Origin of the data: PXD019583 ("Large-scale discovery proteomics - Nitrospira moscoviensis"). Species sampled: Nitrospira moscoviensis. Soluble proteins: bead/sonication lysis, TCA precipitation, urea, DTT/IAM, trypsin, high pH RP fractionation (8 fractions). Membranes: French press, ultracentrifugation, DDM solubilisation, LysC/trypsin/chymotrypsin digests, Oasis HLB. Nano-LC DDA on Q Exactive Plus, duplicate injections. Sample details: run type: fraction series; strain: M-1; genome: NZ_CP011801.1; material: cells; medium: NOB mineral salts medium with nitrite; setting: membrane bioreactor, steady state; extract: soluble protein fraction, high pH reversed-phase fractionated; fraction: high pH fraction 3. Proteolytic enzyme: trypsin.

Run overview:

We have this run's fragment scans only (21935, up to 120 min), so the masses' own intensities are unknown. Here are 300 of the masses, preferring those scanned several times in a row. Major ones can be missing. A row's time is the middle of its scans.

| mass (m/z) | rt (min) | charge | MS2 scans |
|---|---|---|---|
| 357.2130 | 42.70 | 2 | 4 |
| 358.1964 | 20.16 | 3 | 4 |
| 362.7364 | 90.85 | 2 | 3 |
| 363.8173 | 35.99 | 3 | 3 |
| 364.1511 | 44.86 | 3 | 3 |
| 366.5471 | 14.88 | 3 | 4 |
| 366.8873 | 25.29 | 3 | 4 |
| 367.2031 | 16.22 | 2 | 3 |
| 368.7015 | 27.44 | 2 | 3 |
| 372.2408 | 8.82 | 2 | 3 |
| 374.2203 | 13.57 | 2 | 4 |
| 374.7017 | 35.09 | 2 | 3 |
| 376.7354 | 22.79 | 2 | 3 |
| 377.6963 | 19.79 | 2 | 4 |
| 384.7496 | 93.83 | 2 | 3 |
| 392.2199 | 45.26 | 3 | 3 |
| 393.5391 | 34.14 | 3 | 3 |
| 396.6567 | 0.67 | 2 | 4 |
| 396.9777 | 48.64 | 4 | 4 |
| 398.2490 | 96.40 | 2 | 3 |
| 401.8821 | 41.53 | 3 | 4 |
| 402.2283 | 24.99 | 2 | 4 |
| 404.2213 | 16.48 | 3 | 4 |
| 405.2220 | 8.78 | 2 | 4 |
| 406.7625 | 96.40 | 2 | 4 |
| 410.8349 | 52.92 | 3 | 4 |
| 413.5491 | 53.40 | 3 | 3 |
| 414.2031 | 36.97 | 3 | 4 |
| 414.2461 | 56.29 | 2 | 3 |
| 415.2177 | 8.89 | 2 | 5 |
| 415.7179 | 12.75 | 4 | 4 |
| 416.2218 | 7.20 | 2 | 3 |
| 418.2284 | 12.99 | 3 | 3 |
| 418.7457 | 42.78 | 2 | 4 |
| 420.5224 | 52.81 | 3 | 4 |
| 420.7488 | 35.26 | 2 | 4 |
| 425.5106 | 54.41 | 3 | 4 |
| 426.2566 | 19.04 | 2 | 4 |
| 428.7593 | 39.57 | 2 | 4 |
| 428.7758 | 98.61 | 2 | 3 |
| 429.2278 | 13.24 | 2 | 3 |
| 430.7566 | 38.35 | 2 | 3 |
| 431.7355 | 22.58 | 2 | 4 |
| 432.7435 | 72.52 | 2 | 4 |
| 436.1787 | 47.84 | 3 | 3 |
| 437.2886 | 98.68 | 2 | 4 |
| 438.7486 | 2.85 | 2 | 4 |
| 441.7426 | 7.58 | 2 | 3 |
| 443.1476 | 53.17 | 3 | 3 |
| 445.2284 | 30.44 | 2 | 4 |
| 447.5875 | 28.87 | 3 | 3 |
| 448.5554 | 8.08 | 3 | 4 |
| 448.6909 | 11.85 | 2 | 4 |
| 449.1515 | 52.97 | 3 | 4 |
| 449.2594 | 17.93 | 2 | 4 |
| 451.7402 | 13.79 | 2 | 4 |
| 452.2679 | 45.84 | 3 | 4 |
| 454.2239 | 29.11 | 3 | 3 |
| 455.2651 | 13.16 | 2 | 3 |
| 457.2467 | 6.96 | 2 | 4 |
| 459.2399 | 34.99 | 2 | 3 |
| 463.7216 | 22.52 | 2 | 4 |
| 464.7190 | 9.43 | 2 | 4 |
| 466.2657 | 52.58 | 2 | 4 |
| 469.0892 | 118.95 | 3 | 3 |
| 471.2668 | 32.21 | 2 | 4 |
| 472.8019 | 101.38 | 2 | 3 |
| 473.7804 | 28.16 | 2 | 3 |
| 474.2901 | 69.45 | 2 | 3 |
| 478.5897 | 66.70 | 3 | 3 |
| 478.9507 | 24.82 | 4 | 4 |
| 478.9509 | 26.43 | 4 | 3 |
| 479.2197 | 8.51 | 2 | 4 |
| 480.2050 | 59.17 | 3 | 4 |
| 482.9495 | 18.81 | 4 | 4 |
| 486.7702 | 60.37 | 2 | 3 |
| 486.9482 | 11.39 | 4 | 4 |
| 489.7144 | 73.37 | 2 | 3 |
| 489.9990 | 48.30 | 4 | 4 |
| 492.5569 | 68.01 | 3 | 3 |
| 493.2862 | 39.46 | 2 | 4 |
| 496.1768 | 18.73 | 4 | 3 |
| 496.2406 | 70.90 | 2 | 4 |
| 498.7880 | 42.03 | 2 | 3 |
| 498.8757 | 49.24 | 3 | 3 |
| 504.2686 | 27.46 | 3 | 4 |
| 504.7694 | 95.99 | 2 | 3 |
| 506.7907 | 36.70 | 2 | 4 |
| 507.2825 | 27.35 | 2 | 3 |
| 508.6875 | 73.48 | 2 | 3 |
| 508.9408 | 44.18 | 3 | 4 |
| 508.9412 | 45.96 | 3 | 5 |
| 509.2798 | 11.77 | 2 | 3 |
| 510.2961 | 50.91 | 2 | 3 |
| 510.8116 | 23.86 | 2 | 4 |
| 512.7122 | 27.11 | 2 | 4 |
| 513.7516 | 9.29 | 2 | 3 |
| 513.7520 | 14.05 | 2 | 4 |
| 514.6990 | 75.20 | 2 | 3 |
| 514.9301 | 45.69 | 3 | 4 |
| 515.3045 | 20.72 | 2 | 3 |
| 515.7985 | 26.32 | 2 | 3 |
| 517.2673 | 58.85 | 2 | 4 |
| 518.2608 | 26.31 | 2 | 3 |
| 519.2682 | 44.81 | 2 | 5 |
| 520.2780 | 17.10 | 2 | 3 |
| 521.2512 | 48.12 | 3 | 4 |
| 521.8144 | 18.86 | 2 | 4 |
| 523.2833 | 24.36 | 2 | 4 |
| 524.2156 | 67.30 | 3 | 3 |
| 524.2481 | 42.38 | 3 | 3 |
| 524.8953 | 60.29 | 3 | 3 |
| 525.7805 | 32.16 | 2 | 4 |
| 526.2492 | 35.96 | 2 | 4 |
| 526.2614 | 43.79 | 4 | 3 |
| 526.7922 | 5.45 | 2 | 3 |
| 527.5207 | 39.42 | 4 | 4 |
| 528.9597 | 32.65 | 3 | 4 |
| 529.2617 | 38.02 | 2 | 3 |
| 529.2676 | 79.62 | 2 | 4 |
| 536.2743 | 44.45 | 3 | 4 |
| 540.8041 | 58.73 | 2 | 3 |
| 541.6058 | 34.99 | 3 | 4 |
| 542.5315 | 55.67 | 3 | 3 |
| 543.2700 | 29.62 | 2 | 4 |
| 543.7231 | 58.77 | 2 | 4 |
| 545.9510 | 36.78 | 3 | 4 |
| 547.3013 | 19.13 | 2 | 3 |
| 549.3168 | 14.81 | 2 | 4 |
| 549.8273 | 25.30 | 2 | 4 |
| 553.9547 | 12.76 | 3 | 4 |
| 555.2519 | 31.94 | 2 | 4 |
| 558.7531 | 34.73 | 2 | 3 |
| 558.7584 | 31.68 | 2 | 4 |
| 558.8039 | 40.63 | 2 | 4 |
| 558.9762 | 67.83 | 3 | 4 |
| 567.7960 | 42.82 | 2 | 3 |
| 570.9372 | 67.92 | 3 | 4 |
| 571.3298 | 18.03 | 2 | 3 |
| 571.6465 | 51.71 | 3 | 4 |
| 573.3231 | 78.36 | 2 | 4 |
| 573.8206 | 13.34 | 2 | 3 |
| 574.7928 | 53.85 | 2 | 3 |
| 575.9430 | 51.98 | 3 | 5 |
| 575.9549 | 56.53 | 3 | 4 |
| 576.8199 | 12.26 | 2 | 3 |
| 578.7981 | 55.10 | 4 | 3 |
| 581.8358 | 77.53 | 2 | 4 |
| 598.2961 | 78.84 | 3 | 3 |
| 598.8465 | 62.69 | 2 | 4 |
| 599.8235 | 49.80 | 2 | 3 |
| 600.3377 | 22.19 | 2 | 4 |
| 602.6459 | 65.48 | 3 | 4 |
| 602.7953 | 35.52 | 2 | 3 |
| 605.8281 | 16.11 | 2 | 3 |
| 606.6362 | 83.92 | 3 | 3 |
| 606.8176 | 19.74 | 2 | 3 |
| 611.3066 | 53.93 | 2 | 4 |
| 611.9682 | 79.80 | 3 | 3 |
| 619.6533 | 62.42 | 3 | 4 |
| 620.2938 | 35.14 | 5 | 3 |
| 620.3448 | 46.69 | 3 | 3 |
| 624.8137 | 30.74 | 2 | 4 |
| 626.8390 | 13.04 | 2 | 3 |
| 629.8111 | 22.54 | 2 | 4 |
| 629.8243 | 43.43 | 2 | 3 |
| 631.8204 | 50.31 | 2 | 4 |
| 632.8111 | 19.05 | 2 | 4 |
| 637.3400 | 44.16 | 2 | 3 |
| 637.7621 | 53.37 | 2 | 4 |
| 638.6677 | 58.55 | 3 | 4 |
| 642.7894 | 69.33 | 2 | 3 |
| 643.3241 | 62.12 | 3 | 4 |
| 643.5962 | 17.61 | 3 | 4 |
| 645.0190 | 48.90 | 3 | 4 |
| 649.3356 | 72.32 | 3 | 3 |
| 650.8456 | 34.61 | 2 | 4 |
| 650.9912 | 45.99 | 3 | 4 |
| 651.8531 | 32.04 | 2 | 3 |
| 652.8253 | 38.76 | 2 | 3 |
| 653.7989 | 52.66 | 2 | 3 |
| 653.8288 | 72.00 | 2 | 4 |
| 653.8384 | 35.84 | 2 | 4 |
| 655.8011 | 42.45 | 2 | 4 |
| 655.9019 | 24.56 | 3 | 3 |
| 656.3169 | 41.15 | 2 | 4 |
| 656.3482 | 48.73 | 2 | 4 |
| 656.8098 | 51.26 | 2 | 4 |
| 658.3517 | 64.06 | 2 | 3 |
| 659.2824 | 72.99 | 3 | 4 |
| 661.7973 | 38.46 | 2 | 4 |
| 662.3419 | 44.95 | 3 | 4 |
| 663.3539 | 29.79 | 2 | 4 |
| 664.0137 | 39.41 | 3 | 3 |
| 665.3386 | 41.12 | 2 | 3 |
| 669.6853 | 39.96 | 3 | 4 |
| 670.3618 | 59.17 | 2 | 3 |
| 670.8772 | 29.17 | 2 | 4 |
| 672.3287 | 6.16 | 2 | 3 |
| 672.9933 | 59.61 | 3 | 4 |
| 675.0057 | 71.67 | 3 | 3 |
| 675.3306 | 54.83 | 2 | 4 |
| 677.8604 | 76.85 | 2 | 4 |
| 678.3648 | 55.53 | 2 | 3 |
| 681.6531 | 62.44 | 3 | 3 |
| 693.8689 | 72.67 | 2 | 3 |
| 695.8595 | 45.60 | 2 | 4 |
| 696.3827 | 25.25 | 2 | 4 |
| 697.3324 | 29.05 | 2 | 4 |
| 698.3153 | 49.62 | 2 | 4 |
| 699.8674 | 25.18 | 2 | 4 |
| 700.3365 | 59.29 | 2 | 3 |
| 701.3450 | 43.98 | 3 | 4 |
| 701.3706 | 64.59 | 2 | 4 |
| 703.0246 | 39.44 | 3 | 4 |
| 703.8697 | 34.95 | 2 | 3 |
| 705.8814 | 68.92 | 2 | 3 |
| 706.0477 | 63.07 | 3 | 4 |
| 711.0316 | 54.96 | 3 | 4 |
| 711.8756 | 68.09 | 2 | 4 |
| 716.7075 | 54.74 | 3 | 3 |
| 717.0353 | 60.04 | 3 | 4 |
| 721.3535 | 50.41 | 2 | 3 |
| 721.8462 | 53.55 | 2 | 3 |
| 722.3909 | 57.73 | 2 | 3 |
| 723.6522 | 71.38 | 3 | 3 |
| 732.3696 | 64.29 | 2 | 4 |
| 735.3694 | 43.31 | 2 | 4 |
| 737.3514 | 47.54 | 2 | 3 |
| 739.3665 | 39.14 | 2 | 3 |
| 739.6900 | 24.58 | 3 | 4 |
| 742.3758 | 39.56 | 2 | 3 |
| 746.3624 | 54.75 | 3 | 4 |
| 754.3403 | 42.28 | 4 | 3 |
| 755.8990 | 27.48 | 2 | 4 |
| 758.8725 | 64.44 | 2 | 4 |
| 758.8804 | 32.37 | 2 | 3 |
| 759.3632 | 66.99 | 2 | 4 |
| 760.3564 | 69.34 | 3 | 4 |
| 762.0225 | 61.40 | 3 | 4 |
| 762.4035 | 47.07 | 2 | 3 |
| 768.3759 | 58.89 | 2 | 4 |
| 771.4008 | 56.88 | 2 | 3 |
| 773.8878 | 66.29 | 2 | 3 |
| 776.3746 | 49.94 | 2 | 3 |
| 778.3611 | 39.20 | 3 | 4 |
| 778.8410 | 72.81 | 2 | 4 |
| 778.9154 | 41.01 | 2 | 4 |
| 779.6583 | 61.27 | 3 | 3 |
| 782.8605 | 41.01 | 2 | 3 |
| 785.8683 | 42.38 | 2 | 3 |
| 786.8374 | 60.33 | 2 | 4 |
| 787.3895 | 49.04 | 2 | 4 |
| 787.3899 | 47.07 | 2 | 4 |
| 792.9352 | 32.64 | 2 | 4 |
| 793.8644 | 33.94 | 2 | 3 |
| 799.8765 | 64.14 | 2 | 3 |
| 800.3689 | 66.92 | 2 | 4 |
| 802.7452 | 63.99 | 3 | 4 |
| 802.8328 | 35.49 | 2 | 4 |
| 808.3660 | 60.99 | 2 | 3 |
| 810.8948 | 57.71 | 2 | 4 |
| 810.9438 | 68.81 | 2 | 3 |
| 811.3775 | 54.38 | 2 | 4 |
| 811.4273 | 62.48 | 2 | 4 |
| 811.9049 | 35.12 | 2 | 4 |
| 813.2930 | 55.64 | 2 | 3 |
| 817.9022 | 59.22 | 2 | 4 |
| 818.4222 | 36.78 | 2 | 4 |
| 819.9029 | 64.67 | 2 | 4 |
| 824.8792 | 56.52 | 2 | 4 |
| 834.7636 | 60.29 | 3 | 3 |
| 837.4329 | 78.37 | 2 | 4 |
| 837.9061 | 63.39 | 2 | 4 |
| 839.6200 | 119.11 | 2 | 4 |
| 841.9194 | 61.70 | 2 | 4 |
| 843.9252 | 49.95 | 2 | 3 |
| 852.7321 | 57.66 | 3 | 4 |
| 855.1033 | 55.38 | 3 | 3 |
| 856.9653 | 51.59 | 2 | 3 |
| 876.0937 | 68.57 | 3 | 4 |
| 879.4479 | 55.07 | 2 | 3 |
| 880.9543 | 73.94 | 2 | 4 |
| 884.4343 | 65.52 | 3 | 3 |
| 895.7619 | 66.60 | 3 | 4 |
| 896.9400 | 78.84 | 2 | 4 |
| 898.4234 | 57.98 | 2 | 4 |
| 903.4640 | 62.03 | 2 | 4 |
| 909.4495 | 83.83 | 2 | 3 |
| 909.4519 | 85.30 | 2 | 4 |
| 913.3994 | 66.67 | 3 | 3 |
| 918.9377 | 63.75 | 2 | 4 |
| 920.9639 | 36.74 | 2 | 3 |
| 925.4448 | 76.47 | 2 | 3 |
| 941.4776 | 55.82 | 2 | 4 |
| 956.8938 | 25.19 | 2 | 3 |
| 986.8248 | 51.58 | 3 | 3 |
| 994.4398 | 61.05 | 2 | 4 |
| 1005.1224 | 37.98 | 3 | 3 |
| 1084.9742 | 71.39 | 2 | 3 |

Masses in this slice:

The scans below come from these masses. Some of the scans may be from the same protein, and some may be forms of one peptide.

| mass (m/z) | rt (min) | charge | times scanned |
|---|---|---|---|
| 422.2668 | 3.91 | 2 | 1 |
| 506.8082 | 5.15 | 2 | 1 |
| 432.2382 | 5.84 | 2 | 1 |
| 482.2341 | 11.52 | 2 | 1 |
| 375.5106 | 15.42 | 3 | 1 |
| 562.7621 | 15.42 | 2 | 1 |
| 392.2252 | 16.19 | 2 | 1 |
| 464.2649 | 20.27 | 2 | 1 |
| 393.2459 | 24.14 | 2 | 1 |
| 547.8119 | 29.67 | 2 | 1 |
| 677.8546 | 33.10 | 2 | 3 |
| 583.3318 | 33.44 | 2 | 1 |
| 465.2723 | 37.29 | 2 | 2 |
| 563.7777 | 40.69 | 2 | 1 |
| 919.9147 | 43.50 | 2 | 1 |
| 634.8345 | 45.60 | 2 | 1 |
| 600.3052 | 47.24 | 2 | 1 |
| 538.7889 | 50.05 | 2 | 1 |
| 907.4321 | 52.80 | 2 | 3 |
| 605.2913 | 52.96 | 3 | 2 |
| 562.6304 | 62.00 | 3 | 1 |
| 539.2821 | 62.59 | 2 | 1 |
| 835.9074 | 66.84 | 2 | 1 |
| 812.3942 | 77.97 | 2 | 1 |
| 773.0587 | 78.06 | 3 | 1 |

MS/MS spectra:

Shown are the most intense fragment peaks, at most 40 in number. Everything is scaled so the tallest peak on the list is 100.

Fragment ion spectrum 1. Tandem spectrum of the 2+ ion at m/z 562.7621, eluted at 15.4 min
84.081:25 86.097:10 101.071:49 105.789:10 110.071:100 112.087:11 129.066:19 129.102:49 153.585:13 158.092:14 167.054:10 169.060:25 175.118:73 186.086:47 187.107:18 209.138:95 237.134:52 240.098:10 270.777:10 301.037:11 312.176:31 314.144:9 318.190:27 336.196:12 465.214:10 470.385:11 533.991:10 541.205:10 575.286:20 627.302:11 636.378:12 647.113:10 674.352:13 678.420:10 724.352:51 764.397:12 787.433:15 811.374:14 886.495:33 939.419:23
Top candidate: GQQSPWEHR 99%
From: Putative periplasmic serine endoprotease DegP-like (NITMOv2_0222, A0A0K2G6R1)
What each peak is: 110.071 = Imm-H, 175.118 = y1, 724.352 = y5, 101.071 = Imm-Q, 186.086 = b2, 312.176 = y2, 169.060 = b2-NH3, 811.374 = y6, 158.092 = a2, 112.087 = Imm-R-NH3, 627.302 = y4, 314.144 = b3

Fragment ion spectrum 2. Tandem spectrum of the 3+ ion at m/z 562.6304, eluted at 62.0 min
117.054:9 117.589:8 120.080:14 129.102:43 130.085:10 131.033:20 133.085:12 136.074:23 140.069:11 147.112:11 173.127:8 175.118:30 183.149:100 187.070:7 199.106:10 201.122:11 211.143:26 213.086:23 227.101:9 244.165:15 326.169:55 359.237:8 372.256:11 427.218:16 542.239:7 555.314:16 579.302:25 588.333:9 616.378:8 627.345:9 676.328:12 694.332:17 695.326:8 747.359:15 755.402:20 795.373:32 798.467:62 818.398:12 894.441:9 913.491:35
Top candidate: LRDLEQLAADSDIAR 99%
From: HyfR-type DNA-binding transcriptional activator (Modular protein) (NITMOv2_0435, A0A0K2G7B6)
What each peak is: 175.118 = y1, 755.402 = b6, 747.359 = y7, 818.398 = y8, 676.328 = y6, 627.345 = b5, 359.237 = y3
Probably co-isolated: ETVTDFWAR (2+), giving 579.302 = y4, 694.332 = y5, 795.373 = y6, 894.441 = y7

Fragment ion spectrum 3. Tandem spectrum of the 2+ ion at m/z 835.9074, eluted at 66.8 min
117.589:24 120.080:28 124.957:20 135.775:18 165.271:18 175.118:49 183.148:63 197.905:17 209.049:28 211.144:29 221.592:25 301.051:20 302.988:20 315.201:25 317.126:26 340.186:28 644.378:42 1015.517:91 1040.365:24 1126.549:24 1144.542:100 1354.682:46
Top candidate: MANPIEGAQDIVQER 90%
From: Lipoprotein (NITMOv2_0150, A0A0K2G6N3)
What each peak is: 1144.542 = y10, 1015.517 = y9, 183.148 = int PI-CO, 175.118 = y1, 1354.682 = y12, 644.378 = y5, 211.144 = int PI, 340.186 = int PIE, 317.126 = b3, 1126.549 = y10-H2O

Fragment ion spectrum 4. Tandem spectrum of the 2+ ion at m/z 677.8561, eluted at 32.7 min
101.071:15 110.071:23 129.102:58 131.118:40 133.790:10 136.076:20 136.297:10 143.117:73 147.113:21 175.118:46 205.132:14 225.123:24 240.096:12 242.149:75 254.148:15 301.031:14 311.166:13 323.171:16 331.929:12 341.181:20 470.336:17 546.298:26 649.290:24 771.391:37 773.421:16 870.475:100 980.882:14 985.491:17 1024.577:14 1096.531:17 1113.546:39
Top candidate: IQQDPAGVAAATGR 90%
From: Ribulose bisphosphate carboxylase-like protein (RuBisCO type IV-like protein) (rlp, A0A0K2G8H0)
What each peak is: 870.475 = y10, 242.149 = b2, 175.118 = y1, 546.298 = y6, 225.123 = b2-NH3, 1096.531 = y12-NH3, 985.491 = y11, 773.421 = y9, 101.071 = Imm-Q

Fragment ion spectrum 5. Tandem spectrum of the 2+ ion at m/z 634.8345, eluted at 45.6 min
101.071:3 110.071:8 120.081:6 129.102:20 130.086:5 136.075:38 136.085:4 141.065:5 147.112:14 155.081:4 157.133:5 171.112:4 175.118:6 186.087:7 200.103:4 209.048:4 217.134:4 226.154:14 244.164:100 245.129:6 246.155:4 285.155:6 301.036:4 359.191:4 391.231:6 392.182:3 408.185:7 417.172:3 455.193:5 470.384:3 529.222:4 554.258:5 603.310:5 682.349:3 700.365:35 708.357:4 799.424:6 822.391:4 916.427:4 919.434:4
Top candidate: ANNGLVPPEMVK 90%
From: Sortilin N-terminal domain-containing protein (NITMOv2_0612, A0A0K2G7W5)
What each peak is: 700.365 = y6, 129.102 = y1-H2O, 147.112 = y1, 186.087 = b2, 799.424 = y7, 130.086 = y1-NH3, 603.310 = y5, 682.349 = y6-H2O

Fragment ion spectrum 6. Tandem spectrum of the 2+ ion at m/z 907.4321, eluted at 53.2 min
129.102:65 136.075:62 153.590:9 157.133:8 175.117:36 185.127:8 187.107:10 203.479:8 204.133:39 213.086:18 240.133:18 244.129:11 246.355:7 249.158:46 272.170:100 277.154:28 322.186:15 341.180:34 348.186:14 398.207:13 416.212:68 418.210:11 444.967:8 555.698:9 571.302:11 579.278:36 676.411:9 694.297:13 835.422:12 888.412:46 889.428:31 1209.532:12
Top candidate: YLAEKETWVDYPDKG 99%
From: Uncharacterized protein (NITMOv2_0635, A0A0K2G7X3)
What each peak is: 416.212 = y4, 136.075 = Imm-Y, 249.158 = a2, 204.133 = y2, 579.278 = y5, 341.180 = int PDK, 277.154 = b2, 213.086 = int PD, 348.186 = b3, 398.207 = y4-H2O, 694.297 = y6, 835.422 = b7, 1209.532 = y10, 244.129 = int DK, 418.210 = b7²⁺, 187.107 = y2-NH3, 157.133 = int LA-CO, 185.127 = int LA

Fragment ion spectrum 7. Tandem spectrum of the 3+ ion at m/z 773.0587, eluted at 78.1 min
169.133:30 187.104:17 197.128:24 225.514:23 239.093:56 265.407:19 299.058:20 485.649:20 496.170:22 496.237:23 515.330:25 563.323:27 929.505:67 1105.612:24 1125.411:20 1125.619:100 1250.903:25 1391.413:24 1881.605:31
Top candidate: QGDVITEYQGTPVEDAVVLQR 60%
From: Putative periplasmic serine endoprotease DegP-like (NITMOv2_0222, A0A0K2G6R1), if the peptide is right
What each peak is: 1125.619 = y10, 929.505 = y8, 169.133 = int PV-CO, 563.323 = y10²⁺, 515.330 = y4, 197.128 = int PV, 496.237 = b5-NH3

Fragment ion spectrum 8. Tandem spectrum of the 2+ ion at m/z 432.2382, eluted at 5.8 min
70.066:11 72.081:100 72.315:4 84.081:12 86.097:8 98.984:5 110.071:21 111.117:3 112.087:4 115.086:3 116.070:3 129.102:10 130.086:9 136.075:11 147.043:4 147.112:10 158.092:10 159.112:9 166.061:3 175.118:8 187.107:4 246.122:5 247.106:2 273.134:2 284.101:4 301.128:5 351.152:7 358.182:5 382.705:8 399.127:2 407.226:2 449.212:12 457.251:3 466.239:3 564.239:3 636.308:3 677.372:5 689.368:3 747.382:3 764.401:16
Top candidate: VSNRPYK 90%
From: Uncharacterized protein (NITMOv2_0954, A0A0K2G8V4)
What each peak is: 72.081 = Imm-V, 764.401 = y6, 84.081 = Imm-K-NH3, 70.066 = Imm-P, 136.075 = Imm-Y, 147.112 = y1, 129.102 = y1-H2O, 130.086 = y1-NH3, 159.112 = a2, 382.705 = y6²⁺, 677.372 = y5, 358.182 = int SNR, 112.087 = Imm-R-NH3, 187.107 = b2, 747.382 = y6-NH3, 457.251 = b4, 407.226 = y3

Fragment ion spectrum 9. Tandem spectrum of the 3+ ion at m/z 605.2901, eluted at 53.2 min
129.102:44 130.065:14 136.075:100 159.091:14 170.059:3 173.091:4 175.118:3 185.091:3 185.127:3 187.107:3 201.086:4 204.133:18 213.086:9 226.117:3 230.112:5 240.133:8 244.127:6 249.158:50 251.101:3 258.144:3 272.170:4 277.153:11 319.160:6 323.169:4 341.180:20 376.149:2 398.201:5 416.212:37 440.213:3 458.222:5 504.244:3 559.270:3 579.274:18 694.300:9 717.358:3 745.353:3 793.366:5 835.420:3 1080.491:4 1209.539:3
The same neutral mass as scan 6, at another charge and at about the same time. Shared peaks include scan 6's b2, b7, y2, y4, y5, y6 and y10.
Top candidate: YLAEKETWVDYPDKG 99%
From: Uncharacterized protein (NITMOv2_0635, A0A0K2G7X3)
What each peak is: 136.075 = Imm-Y, 249.158 = a2, 416.212 = y4, 341.180 = int PDK, 579.274 = y5, 204.133 = y2, 159.091 = Imm-W, 277.153 = b2, 213.086 = int PD, 694.300 = y6, 240.133 = int EK-H2O, 244.127 = int DK, 319.160 = y3, 398.201 = y4-H2O, 458.222 = int AEKE, 793.366 = y7, 201.086 = int AE, 173.091 = int AE-CO, 1080.491 = y9, 835.420 = b7, 187.107 = y2-NH3, 258.144 = int EK, 1209.539 = y10, 504.244 = int YPDK, 185.091 = int PD-CO, 185.127 = int LA, 376.149 = int DYP

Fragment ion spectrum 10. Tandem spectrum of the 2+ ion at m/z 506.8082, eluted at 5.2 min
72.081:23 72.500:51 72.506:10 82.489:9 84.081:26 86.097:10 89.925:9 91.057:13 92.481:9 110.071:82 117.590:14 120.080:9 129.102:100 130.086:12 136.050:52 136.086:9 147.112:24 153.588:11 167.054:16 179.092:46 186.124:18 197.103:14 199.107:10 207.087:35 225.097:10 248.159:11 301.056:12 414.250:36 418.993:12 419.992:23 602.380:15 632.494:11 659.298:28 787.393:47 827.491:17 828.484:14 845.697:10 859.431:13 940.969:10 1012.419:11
Top candidate: GKPQGVVVTK 90%
From: Putative periplasmic serine endoprotease DegP-like (NITMOv2_0222, A0A0K2G6R1)
What each peak is: 129.102 = y1-H2O, 414.250 = y8²⁺, 84.081 = Imm-K-NH3, 147.112 = y1, 72.081 = Imm-V, 186.124 = b2, 827.491 = y8, 602.380 = y6, 130.086 = y1-NH3, 248.159 = y2

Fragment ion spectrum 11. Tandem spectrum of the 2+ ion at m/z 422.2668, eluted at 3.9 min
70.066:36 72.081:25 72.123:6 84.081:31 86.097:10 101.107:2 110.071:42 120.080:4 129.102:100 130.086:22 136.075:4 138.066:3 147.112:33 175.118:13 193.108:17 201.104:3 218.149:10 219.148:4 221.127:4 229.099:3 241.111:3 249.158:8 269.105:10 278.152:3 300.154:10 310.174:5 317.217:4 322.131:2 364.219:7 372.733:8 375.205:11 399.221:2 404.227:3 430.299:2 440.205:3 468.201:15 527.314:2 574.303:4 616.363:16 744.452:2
Top candidate: VKGELVAK 99%
From: Uncharacterized protein (NITMOv2_0954, A0A0K2G8V4)
What each peak is: 129.102 = y1-H2O, 147.112 = y1, 84.081 = Imm-K-NH3, 72.081 = Imm-V, 130.086 = y1-NH3, 616.363 = y6, 86.097 = Imm-L/I, 218.149 = y2, 300.154 = int GEL, 372.733 = y7²⁺, 364.219 = y7-NH3²⁺, 317.217 = y3, 399.221 = int GELV, 430.299 = y4, 101.107 = Imm-K, 744.452 = y7, 527.314 = b5

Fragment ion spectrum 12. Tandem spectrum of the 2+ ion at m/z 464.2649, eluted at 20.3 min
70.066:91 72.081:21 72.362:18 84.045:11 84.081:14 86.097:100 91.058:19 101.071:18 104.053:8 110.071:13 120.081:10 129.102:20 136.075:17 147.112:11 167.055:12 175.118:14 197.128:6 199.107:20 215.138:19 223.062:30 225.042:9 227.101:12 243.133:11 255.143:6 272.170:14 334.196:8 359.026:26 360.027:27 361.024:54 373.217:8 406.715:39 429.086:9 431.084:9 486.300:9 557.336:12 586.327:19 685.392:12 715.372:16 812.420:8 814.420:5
Top candidate: LEQAITPR 99%
From: Pleiotropic regulatory protein (degT, A0A0K2GGR5)
What each peak is: 86.097 = Imm-L/I, 70.066 = Imm-P, 215.138 = a2, 101.071 = Imm-Q, 272.170 = y2, 175.118 = y1, 685.392 = y6, 557.336 = y5, 243.133 = b2, 84.045 = Imm-E-H2O, 486.300 = y4, 334.196 = y6-H2O²⁺, 373.217 = y3, 255.143 = y2-NH3

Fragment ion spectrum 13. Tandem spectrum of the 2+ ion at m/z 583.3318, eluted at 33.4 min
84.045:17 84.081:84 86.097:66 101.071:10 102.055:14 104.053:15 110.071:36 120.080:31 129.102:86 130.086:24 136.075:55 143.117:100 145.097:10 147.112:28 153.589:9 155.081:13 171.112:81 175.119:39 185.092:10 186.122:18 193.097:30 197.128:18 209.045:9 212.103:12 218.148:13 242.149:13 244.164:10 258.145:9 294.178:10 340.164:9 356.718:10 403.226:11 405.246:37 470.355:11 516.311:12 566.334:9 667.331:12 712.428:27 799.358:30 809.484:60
Top candidate: AVADPPVLGQAK 99%
From: Putative Extracellular ligand-binding receptor (NITMOv2_3703, A0A0K2GGK7)
What each peak is: 143.117 = a2, 129.102 = y1-H2O, 84.081 = Imm-K-NH3, 171.112 = b2, 86.097 = Imm-L/I, 809.484 = y8, 405.246 = y8²⁺, 147.112 = y1, 712.428 = y7, 130.086 = y1-NH3, 197.128 = int PV, 84.045 = Imm-Q-NH3, 218.148 = y2, 242.149 = b3, 516.311 = y5, 403.226 = y4, 101.071 = Imm-Q, 294.178 = int PPV, 356.718 = y7²⁺

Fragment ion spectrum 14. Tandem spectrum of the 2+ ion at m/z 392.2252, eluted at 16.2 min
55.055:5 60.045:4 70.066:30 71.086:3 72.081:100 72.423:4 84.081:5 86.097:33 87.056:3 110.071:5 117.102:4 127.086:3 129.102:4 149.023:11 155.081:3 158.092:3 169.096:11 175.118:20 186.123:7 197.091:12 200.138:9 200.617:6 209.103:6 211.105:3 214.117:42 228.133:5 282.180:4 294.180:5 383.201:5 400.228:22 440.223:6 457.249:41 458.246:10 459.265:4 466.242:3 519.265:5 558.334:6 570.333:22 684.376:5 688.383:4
Top candidate: VNIGPGAR 99%
From: Uncharacterized protein (NITMOv2_1400, A0A0K2GB61)
What each peak is: 72.081 = Imm-V, 214.117 = b2, 457.249 = y5, 86.097 = Imm-L/I, 70.066 = Imm-P, 400.228 = y4, 570.333 = y6, 175.118 = y1, 197.091 = b2-NH3, 200.138 = int NI-CO, 186.123 = a2, 440.223 = y5-NH3, 200.617 = y4²⁺, 228.133 = int NI, 684.376 = y7, 383.201 = y4-NH3, 158.092 = y1-NH3, 87.056 = Imm-N, 127.086 = int GP-CO, 155.081 = int GP

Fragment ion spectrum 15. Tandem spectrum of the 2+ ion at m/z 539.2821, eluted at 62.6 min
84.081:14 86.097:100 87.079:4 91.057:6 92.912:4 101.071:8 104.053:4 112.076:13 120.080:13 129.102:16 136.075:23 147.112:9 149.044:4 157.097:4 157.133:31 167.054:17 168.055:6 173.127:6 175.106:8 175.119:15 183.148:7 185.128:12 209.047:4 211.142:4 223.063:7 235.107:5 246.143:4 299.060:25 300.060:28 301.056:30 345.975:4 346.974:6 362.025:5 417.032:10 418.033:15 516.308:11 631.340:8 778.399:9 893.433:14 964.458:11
Top candidate: LADFDELVR 99%
From: Putative alpha-glucosidase (aglA, A0A0K2GHC2)
What each peak is: 86.097 = Imm-L/I, 157.133 = a2, 175.119 = y1, 893.433 = y7, 120.080 = Imm-F, 185.128 = b2, 964.458 = y8, 516.308 = y4, 778.399 = y6, 631.340 = y5

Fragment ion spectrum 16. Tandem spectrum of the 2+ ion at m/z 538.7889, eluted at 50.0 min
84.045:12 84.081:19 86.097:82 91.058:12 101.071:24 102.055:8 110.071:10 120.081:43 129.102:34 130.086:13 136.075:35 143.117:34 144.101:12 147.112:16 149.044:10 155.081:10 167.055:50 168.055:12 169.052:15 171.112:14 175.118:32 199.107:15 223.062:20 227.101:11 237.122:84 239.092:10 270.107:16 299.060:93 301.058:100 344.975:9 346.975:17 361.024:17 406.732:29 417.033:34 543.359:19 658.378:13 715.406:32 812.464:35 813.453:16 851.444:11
Top candidate: TYPGDLAAIR 99%
From: Putative Extracellular ligand-binding receptor (NITMOv2_3703, A0A0K2GGK7)
What each peak is: 237.122 = a2, 86.097 = Imm-L/I, 812.464 = y8, 136.075 = Imm-Y, 715.406 = y7, 175.118 = y1, 406.732 = y8²⁺, 543.359 = y5, 270.107 = int PGD, 658.378 = y6

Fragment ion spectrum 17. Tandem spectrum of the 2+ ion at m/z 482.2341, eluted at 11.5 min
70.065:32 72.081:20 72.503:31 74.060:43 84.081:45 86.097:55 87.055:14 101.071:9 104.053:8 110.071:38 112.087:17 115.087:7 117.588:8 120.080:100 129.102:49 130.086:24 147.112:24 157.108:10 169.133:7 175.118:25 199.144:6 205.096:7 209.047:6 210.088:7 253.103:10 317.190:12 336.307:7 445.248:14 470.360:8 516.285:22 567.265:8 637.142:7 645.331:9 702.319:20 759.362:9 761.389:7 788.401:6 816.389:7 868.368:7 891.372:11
Top candidate: FGNEAQAAR 99%
From: Uncharacterized protein (NITMOv2_0954, A0A0K2G8V4)
What each peak is: 120.080 = Imm-F, 175.118 = y1, 516.285 = y5, 112.087 = Imm-R-NH3, 445.248 = y4, 87.055 = Imm-N, 317.190 = y3, 157.108 = y1-H2O, 101.071 = Imm-Q, 759.362 = y7, 645.331 = y6, 205.096 = b2, 816.389 = y8

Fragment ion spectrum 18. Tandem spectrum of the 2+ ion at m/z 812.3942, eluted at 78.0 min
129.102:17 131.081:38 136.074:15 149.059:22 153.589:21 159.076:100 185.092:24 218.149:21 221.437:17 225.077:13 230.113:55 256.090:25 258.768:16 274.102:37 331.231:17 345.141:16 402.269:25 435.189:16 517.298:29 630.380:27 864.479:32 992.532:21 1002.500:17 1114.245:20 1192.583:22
Top candidate: SAASDAEQAYIDALAK 99%
From: Uncharacterized protein (NITMOv2_4828, A0A0K2GJT0)
What each peak is: 159.076 = b2, 230.113 = b3, 131.081 = a2, 274.102 = int ASD, 864.479 = y8, 517.298 = y5, 630.380 = y6, 402.269 = y4, 256.090 = int ASD-H2O, 218.149 = y2, 992.532 = y9, 129.102 = y1-H2O, 331.231 = y3, 345.141 = int AASD, 136.074 = Imm-Y

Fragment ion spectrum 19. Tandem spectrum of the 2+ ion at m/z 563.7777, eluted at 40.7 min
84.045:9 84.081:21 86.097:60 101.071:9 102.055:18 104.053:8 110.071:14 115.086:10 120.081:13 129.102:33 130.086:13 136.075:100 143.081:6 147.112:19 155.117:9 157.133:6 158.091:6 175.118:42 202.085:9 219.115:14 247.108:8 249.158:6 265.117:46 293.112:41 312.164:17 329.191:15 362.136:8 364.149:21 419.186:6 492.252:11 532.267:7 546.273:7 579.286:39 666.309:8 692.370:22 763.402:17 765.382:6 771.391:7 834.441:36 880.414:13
Top candidate: YEAAISYPGR 99%
From: Ribulose bisphosphate carboxylase-like protein (RuBisCO type IV-like protein) (rlp, A0A0K2G8H0)
What each peak is: 136.075 = Imm-Y, 86.097 = Imm-L/I, 265.117 = a2, 175.118 = y1, 293.112 = b2, 579.286 = y5, 834.441 = y8, 692.370 = y6, 364.149 = b3, 102.055 = Imm-E, 763.402 = y7, 312.164 = y3-NH3, 329.191 = y3, 492.252 = y4, 115.086 = int AA-CO, 84.045 = Imm-E-H2O, 158.091 = y1-NH3, 143.081 = int AA

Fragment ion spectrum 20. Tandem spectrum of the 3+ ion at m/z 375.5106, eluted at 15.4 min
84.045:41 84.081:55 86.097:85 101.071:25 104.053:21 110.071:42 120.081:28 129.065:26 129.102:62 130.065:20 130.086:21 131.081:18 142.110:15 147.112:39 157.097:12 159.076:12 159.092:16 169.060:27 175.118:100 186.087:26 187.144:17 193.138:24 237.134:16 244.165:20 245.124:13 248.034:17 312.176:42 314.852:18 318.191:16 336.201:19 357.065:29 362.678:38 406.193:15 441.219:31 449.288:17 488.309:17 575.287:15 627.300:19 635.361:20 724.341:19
The same neutral mass as scan 1, at another charge and at about the same time. Shared peaks include scan 1's b2, y1, y2, y4 and y5.
Top candidate: GQQSPWEHR 99%
From: Putative periplasmic serine endoprotease DegP-like (NITMOv2_0222, A0A0K2G6R1)
What each peak is: 175.118 = y1, 110.071 = Imm-H, 312.176 = y2, 84.045 = Imm-E-H2O, 362.678 = y5²⁺, 441.219 = y3, 169.060 = b2-NH3, 186.087 = b2, 101.071 = Imm-Q, 627.300 = y4, 724.341 = y5, 159.092 = Imm-W, 406.193 = y6²⁺

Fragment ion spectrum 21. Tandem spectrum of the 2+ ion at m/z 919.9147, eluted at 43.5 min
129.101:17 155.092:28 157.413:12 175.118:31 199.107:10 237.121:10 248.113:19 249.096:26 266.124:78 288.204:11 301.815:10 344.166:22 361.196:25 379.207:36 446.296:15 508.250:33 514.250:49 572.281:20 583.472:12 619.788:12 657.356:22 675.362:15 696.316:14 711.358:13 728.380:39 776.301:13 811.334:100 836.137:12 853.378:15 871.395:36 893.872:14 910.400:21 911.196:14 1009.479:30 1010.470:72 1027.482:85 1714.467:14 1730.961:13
Top candidate: HQLEGMDPSDRYFSR selected as M+1 99%
From: Uncharacterized protein (NITMOv2_0635, A0A0K2G7X3)
What each peak is: 811.334 = b7, 1027.482 = y8, 266.124 = b2, 1010.470 = y8-NH3, 514.250 = y8²⁺, 728.380 = y5, 379.207 = b3, 508.250 = b4, 175.118 = y1, 1009.479 = y8-H2O, 249.096 = b2-NH3, 361.196 = b3-H2O, 910.400 = parent-H2O²⁺, 572.281 = y4, 248.113 = b2-H2O, 696.316 = b6, 711.358 = y5-NH3

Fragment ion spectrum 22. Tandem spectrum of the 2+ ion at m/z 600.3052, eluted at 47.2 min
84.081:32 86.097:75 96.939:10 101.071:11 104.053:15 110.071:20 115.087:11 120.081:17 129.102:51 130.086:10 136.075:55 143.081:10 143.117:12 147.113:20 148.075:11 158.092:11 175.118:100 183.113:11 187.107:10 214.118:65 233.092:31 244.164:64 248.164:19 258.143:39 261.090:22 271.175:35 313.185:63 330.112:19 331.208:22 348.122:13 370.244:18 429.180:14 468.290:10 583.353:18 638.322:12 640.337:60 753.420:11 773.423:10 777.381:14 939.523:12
Top candidate: MESVIPPDVGR 99%
From: Uncharacterized protein (NITMOv2_2700, A0A0K2GDT2)
What each peak is: 175.118 = y1, 86.097 = Imm-L/I, 640.337 = y6, 233.092 = a2, 261.090 = b2, 331.208 = y3, 330.112 = b3-H2O, 104.053 = Imm-M, 429.180 = b4-H2O, 348.122 = b3, 939.523 = y9, 158.092 = y1-NH3, 753.420 = y7

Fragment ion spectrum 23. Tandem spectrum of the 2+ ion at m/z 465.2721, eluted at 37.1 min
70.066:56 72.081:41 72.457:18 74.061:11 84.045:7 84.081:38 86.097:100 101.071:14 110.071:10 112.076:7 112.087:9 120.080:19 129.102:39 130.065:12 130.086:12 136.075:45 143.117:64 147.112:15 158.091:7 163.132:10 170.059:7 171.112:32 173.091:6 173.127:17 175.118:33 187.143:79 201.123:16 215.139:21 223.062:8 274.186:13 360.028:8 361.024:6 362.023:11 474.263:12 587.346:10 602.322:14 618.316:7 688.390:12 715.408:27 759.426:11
Top candidate: GIATAIEVR 85%; TILQAVER 5%
From: Cobyric acid synthase (cobQ, A0A0K2GAR5)
What each peak is for the first candidate: 86.097 = Imm-L/I, 143.117 = a2, 72.081 = Imm-V, 175.118 = y1, 171.112 = b2, 274.186 = y2, 688.390 = y6, 759.426 = y7, 74.061 = Imm-T, 587.346 = y5, 112.087 = Imm-R-NH3, 158.091 = y1-NH3, 84.045 = Imm-E-H2O

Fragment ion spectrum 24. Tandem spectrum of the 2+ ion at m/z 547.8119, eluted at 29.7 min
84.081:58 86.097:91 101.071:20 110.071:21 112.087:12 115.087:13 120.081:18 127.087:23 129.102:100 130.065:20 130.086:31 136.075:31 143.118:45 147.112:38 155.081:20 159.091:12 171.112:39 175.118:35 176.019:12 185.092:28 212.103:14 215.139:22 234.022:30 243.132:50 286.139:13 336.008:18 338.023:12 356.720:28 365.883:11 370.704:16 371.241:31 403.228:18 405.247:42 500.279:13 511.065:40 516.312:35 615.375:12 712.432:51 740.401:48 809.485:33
Compared with scan 13, the neutral mass is about 71.04 Da lighter. The peaks in common include scan 13's y1, y4, y5, y7, y7²⁺, y8 and y8²⁺. Moved by the same mass: scan 13's b3 to 171.112 (b2 here).
Top candidate: VADPPVLGQAK 99%
From: Putative Extracellular ligand-binding receptor (NITMOv2_3703, A0A0K2GGK7)
What each peak is: 129.102 = y1-H2O, 86.097 = Imm-L/I, 84.081 = Imm-K-NH3, 712.432 = y7, 143.118 = a2, 405.247 = y8²⁺, 171.112 = b2, 147.112 = y1, 516.312 = y5, 809.485 = y8, 130.086 = y1-NH3, 356.720 = y7²⁺, 101.071 = Imm-Q, 403.228 = y4, 286.139 = b3, 615.375 = y6

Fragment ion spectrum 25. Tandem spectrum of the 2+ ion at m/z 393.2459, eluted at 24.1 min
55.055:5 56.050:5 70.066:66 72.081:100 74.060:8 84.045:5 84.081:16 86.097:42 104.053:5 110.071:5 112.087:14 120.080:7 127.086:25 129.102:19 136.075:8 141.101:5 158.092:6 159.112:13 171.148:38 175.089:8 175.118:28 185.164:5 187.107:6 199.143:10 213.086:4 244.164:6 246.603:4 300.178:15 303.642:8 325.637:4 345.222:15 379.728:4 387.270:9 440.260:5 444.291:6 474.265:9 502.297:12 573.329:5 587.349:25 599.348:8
Top candidate: VVIEAVR 95%
From: Putative Extracellular ligand-binding receptor (NITMOv2_3703, A0A0K2GGK7)
What each peak is: 72.081 = Imm-V, 86.097 = Imm-L/I, 171.148 = a2, 175.118 = y1, 587.349 = y5, 345.222 = y3, 112.087 = Imm-R-NH3, 199.143 = b2, 474.265 = y4, 158.092 = y1-NH3, 84.045 = Imm-E-H2O

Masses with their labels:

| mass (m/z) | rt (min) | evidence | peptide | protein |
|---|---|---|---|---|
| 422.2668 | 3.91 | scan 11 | VKGELVAK | Uncharacterized protein (A0A0K2G8V4) |
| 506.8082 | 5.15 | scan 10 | GKPQGVVVTK | Putative periplasmic serine endoprotease DegP-like (A0A0K2G6R1) |
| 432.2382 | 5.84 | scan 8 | VSNRPYK | Uncharacterized protein (A0A0K2G8V4) |
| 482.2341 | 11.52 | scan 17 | FGNEAQAAR | Uncharacterized protein (A0A0K2G8V4) |
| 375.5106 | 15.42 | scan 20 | GQQSPWEHR | Putative periplasmic serine endoprotease DegP-like (A0A0K2G6R1) |
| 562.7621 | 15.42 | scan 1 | GQQSPWEHR | Putative periplasmic serine endoprotease DegP-like (A0A0K2G6R1) |
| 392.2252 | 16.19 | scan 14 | VNIGPGAR | Uncharacterized protein (A0A0K2GB61) |
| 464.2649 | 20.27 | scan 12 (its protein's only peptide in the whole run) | LEQAITPR | degT (rests on one peptide) |
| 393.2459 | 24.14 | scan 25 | VVIEAVR | Putative Extracellular ligand-binding receptor (A0A0K2GGK7) |
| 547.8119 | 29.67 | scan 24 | VADPPVLGQAK | Putative Extracellular ligand-binding receptor (A0A0K2GGK7) |
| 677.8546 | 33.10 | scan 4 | IQQDPAGVAAATGR | rlp |
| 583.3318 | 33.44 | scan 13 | AVADPPVLGQAK | Putative Extracellular ligand-binding receptor (A0A0K2GGK7) |
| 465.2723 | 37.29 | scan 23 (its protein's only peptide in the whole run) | GIATAIEVR | cobQ (rests on one peptide) |
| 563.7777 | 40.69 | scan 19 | YEAAISYPGR | rlp |
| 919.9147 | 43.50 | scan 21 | HQLEGMDPSDRYFSR selected as M+1 | Uncharacterized protein (A0A0K2G7X3) |
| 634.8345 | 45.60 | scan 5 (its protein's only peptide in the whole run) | ANNGLVPPEMVK | Sortilin N-terminal domain-containing protein (A0A0K2G7W5) (rests on one peptide) |
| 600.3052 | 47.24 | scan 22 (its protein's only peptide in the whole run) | MESVIPPDVGR | Uncharacterized protein (A0A0K2GDT2) (rests on one peptide) |
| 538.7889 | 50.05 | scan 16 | TYPGDLAAIR | Putative Extracellular ligand-binding receptor (A0A0K2GGK7) |
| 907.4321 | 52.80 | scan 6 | YLAEKETWVDYPDKG | Uncharacterized protein (A0A0K2G7X3) |
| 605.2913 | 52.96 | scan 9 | YLAEKETWVDYPDKG | Uncharacterized protein (A0A0K2G7X3) |
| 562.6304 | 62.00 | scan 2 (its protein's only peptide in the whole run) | LRDLEQLAADSDIAR | HyfR-type DNA-binding transcriptional activator (Modular protein) (A0A0K2G7B6) (rests on one peptide) |
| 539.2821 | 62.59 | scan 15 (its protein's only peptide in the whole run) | LADFDELVR | aglA (rests on one peptide) |
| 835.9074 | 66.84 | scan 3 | MANPIEGAQDIVQER | Lipoprotein (A0A0K2G6N3) |
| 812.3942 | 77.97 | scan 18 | SAASDAEQAYIDALAK | Uncharacterized protein (A0A0K2GJT0) |
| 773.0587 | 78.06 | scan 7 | QGDVITEYQGTPVEDAVVLQR (uncertain) | Putative periplasmic serine endoprotease DegP-like (A0A0K2G6R1), if the peptide is right |

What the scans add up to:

- Scans 1, 10 and 20: 2 peptides of Putative periplasmic serine endoprotease DegP-like (NITMOv2_0222, A0A0K2G6R1). These scans cover residues 101-109 and 421-430 of its 492 residues. Scan 7 may belong here too.
- Scans 4 and 19: 2 peptides of Ribulose bisphosphate carboxylase-like protein (RuBisCO type IV-like protein) (rlp, A0A0K2G8H0). These scans cover residues 77-86 and 365-378 of its 388 residues.
- Scans 6, 9 and 21: 2 peptides of Uncharacterized protein (NITMOv2_0635, A0A0K2G7X3). These scans cover residues 17-31 and 91-105 of its 105 residues.
- Scans 8, 11 and 17: 3 peptides of Uncharacterized protein (NITMOv2_0954, A0A0K2G8V4). These scans cover residues 63-71 and 196-210 of its 229 residues.
- Scans 13, 16, 24 and 25: 4 peptides of Putative Extracellular ligand-binding receptor (NITMOv2_3703, A0A0K2GGK7). These scans cover residues 42-53, 221-230 and 593-599 of its 651 residues.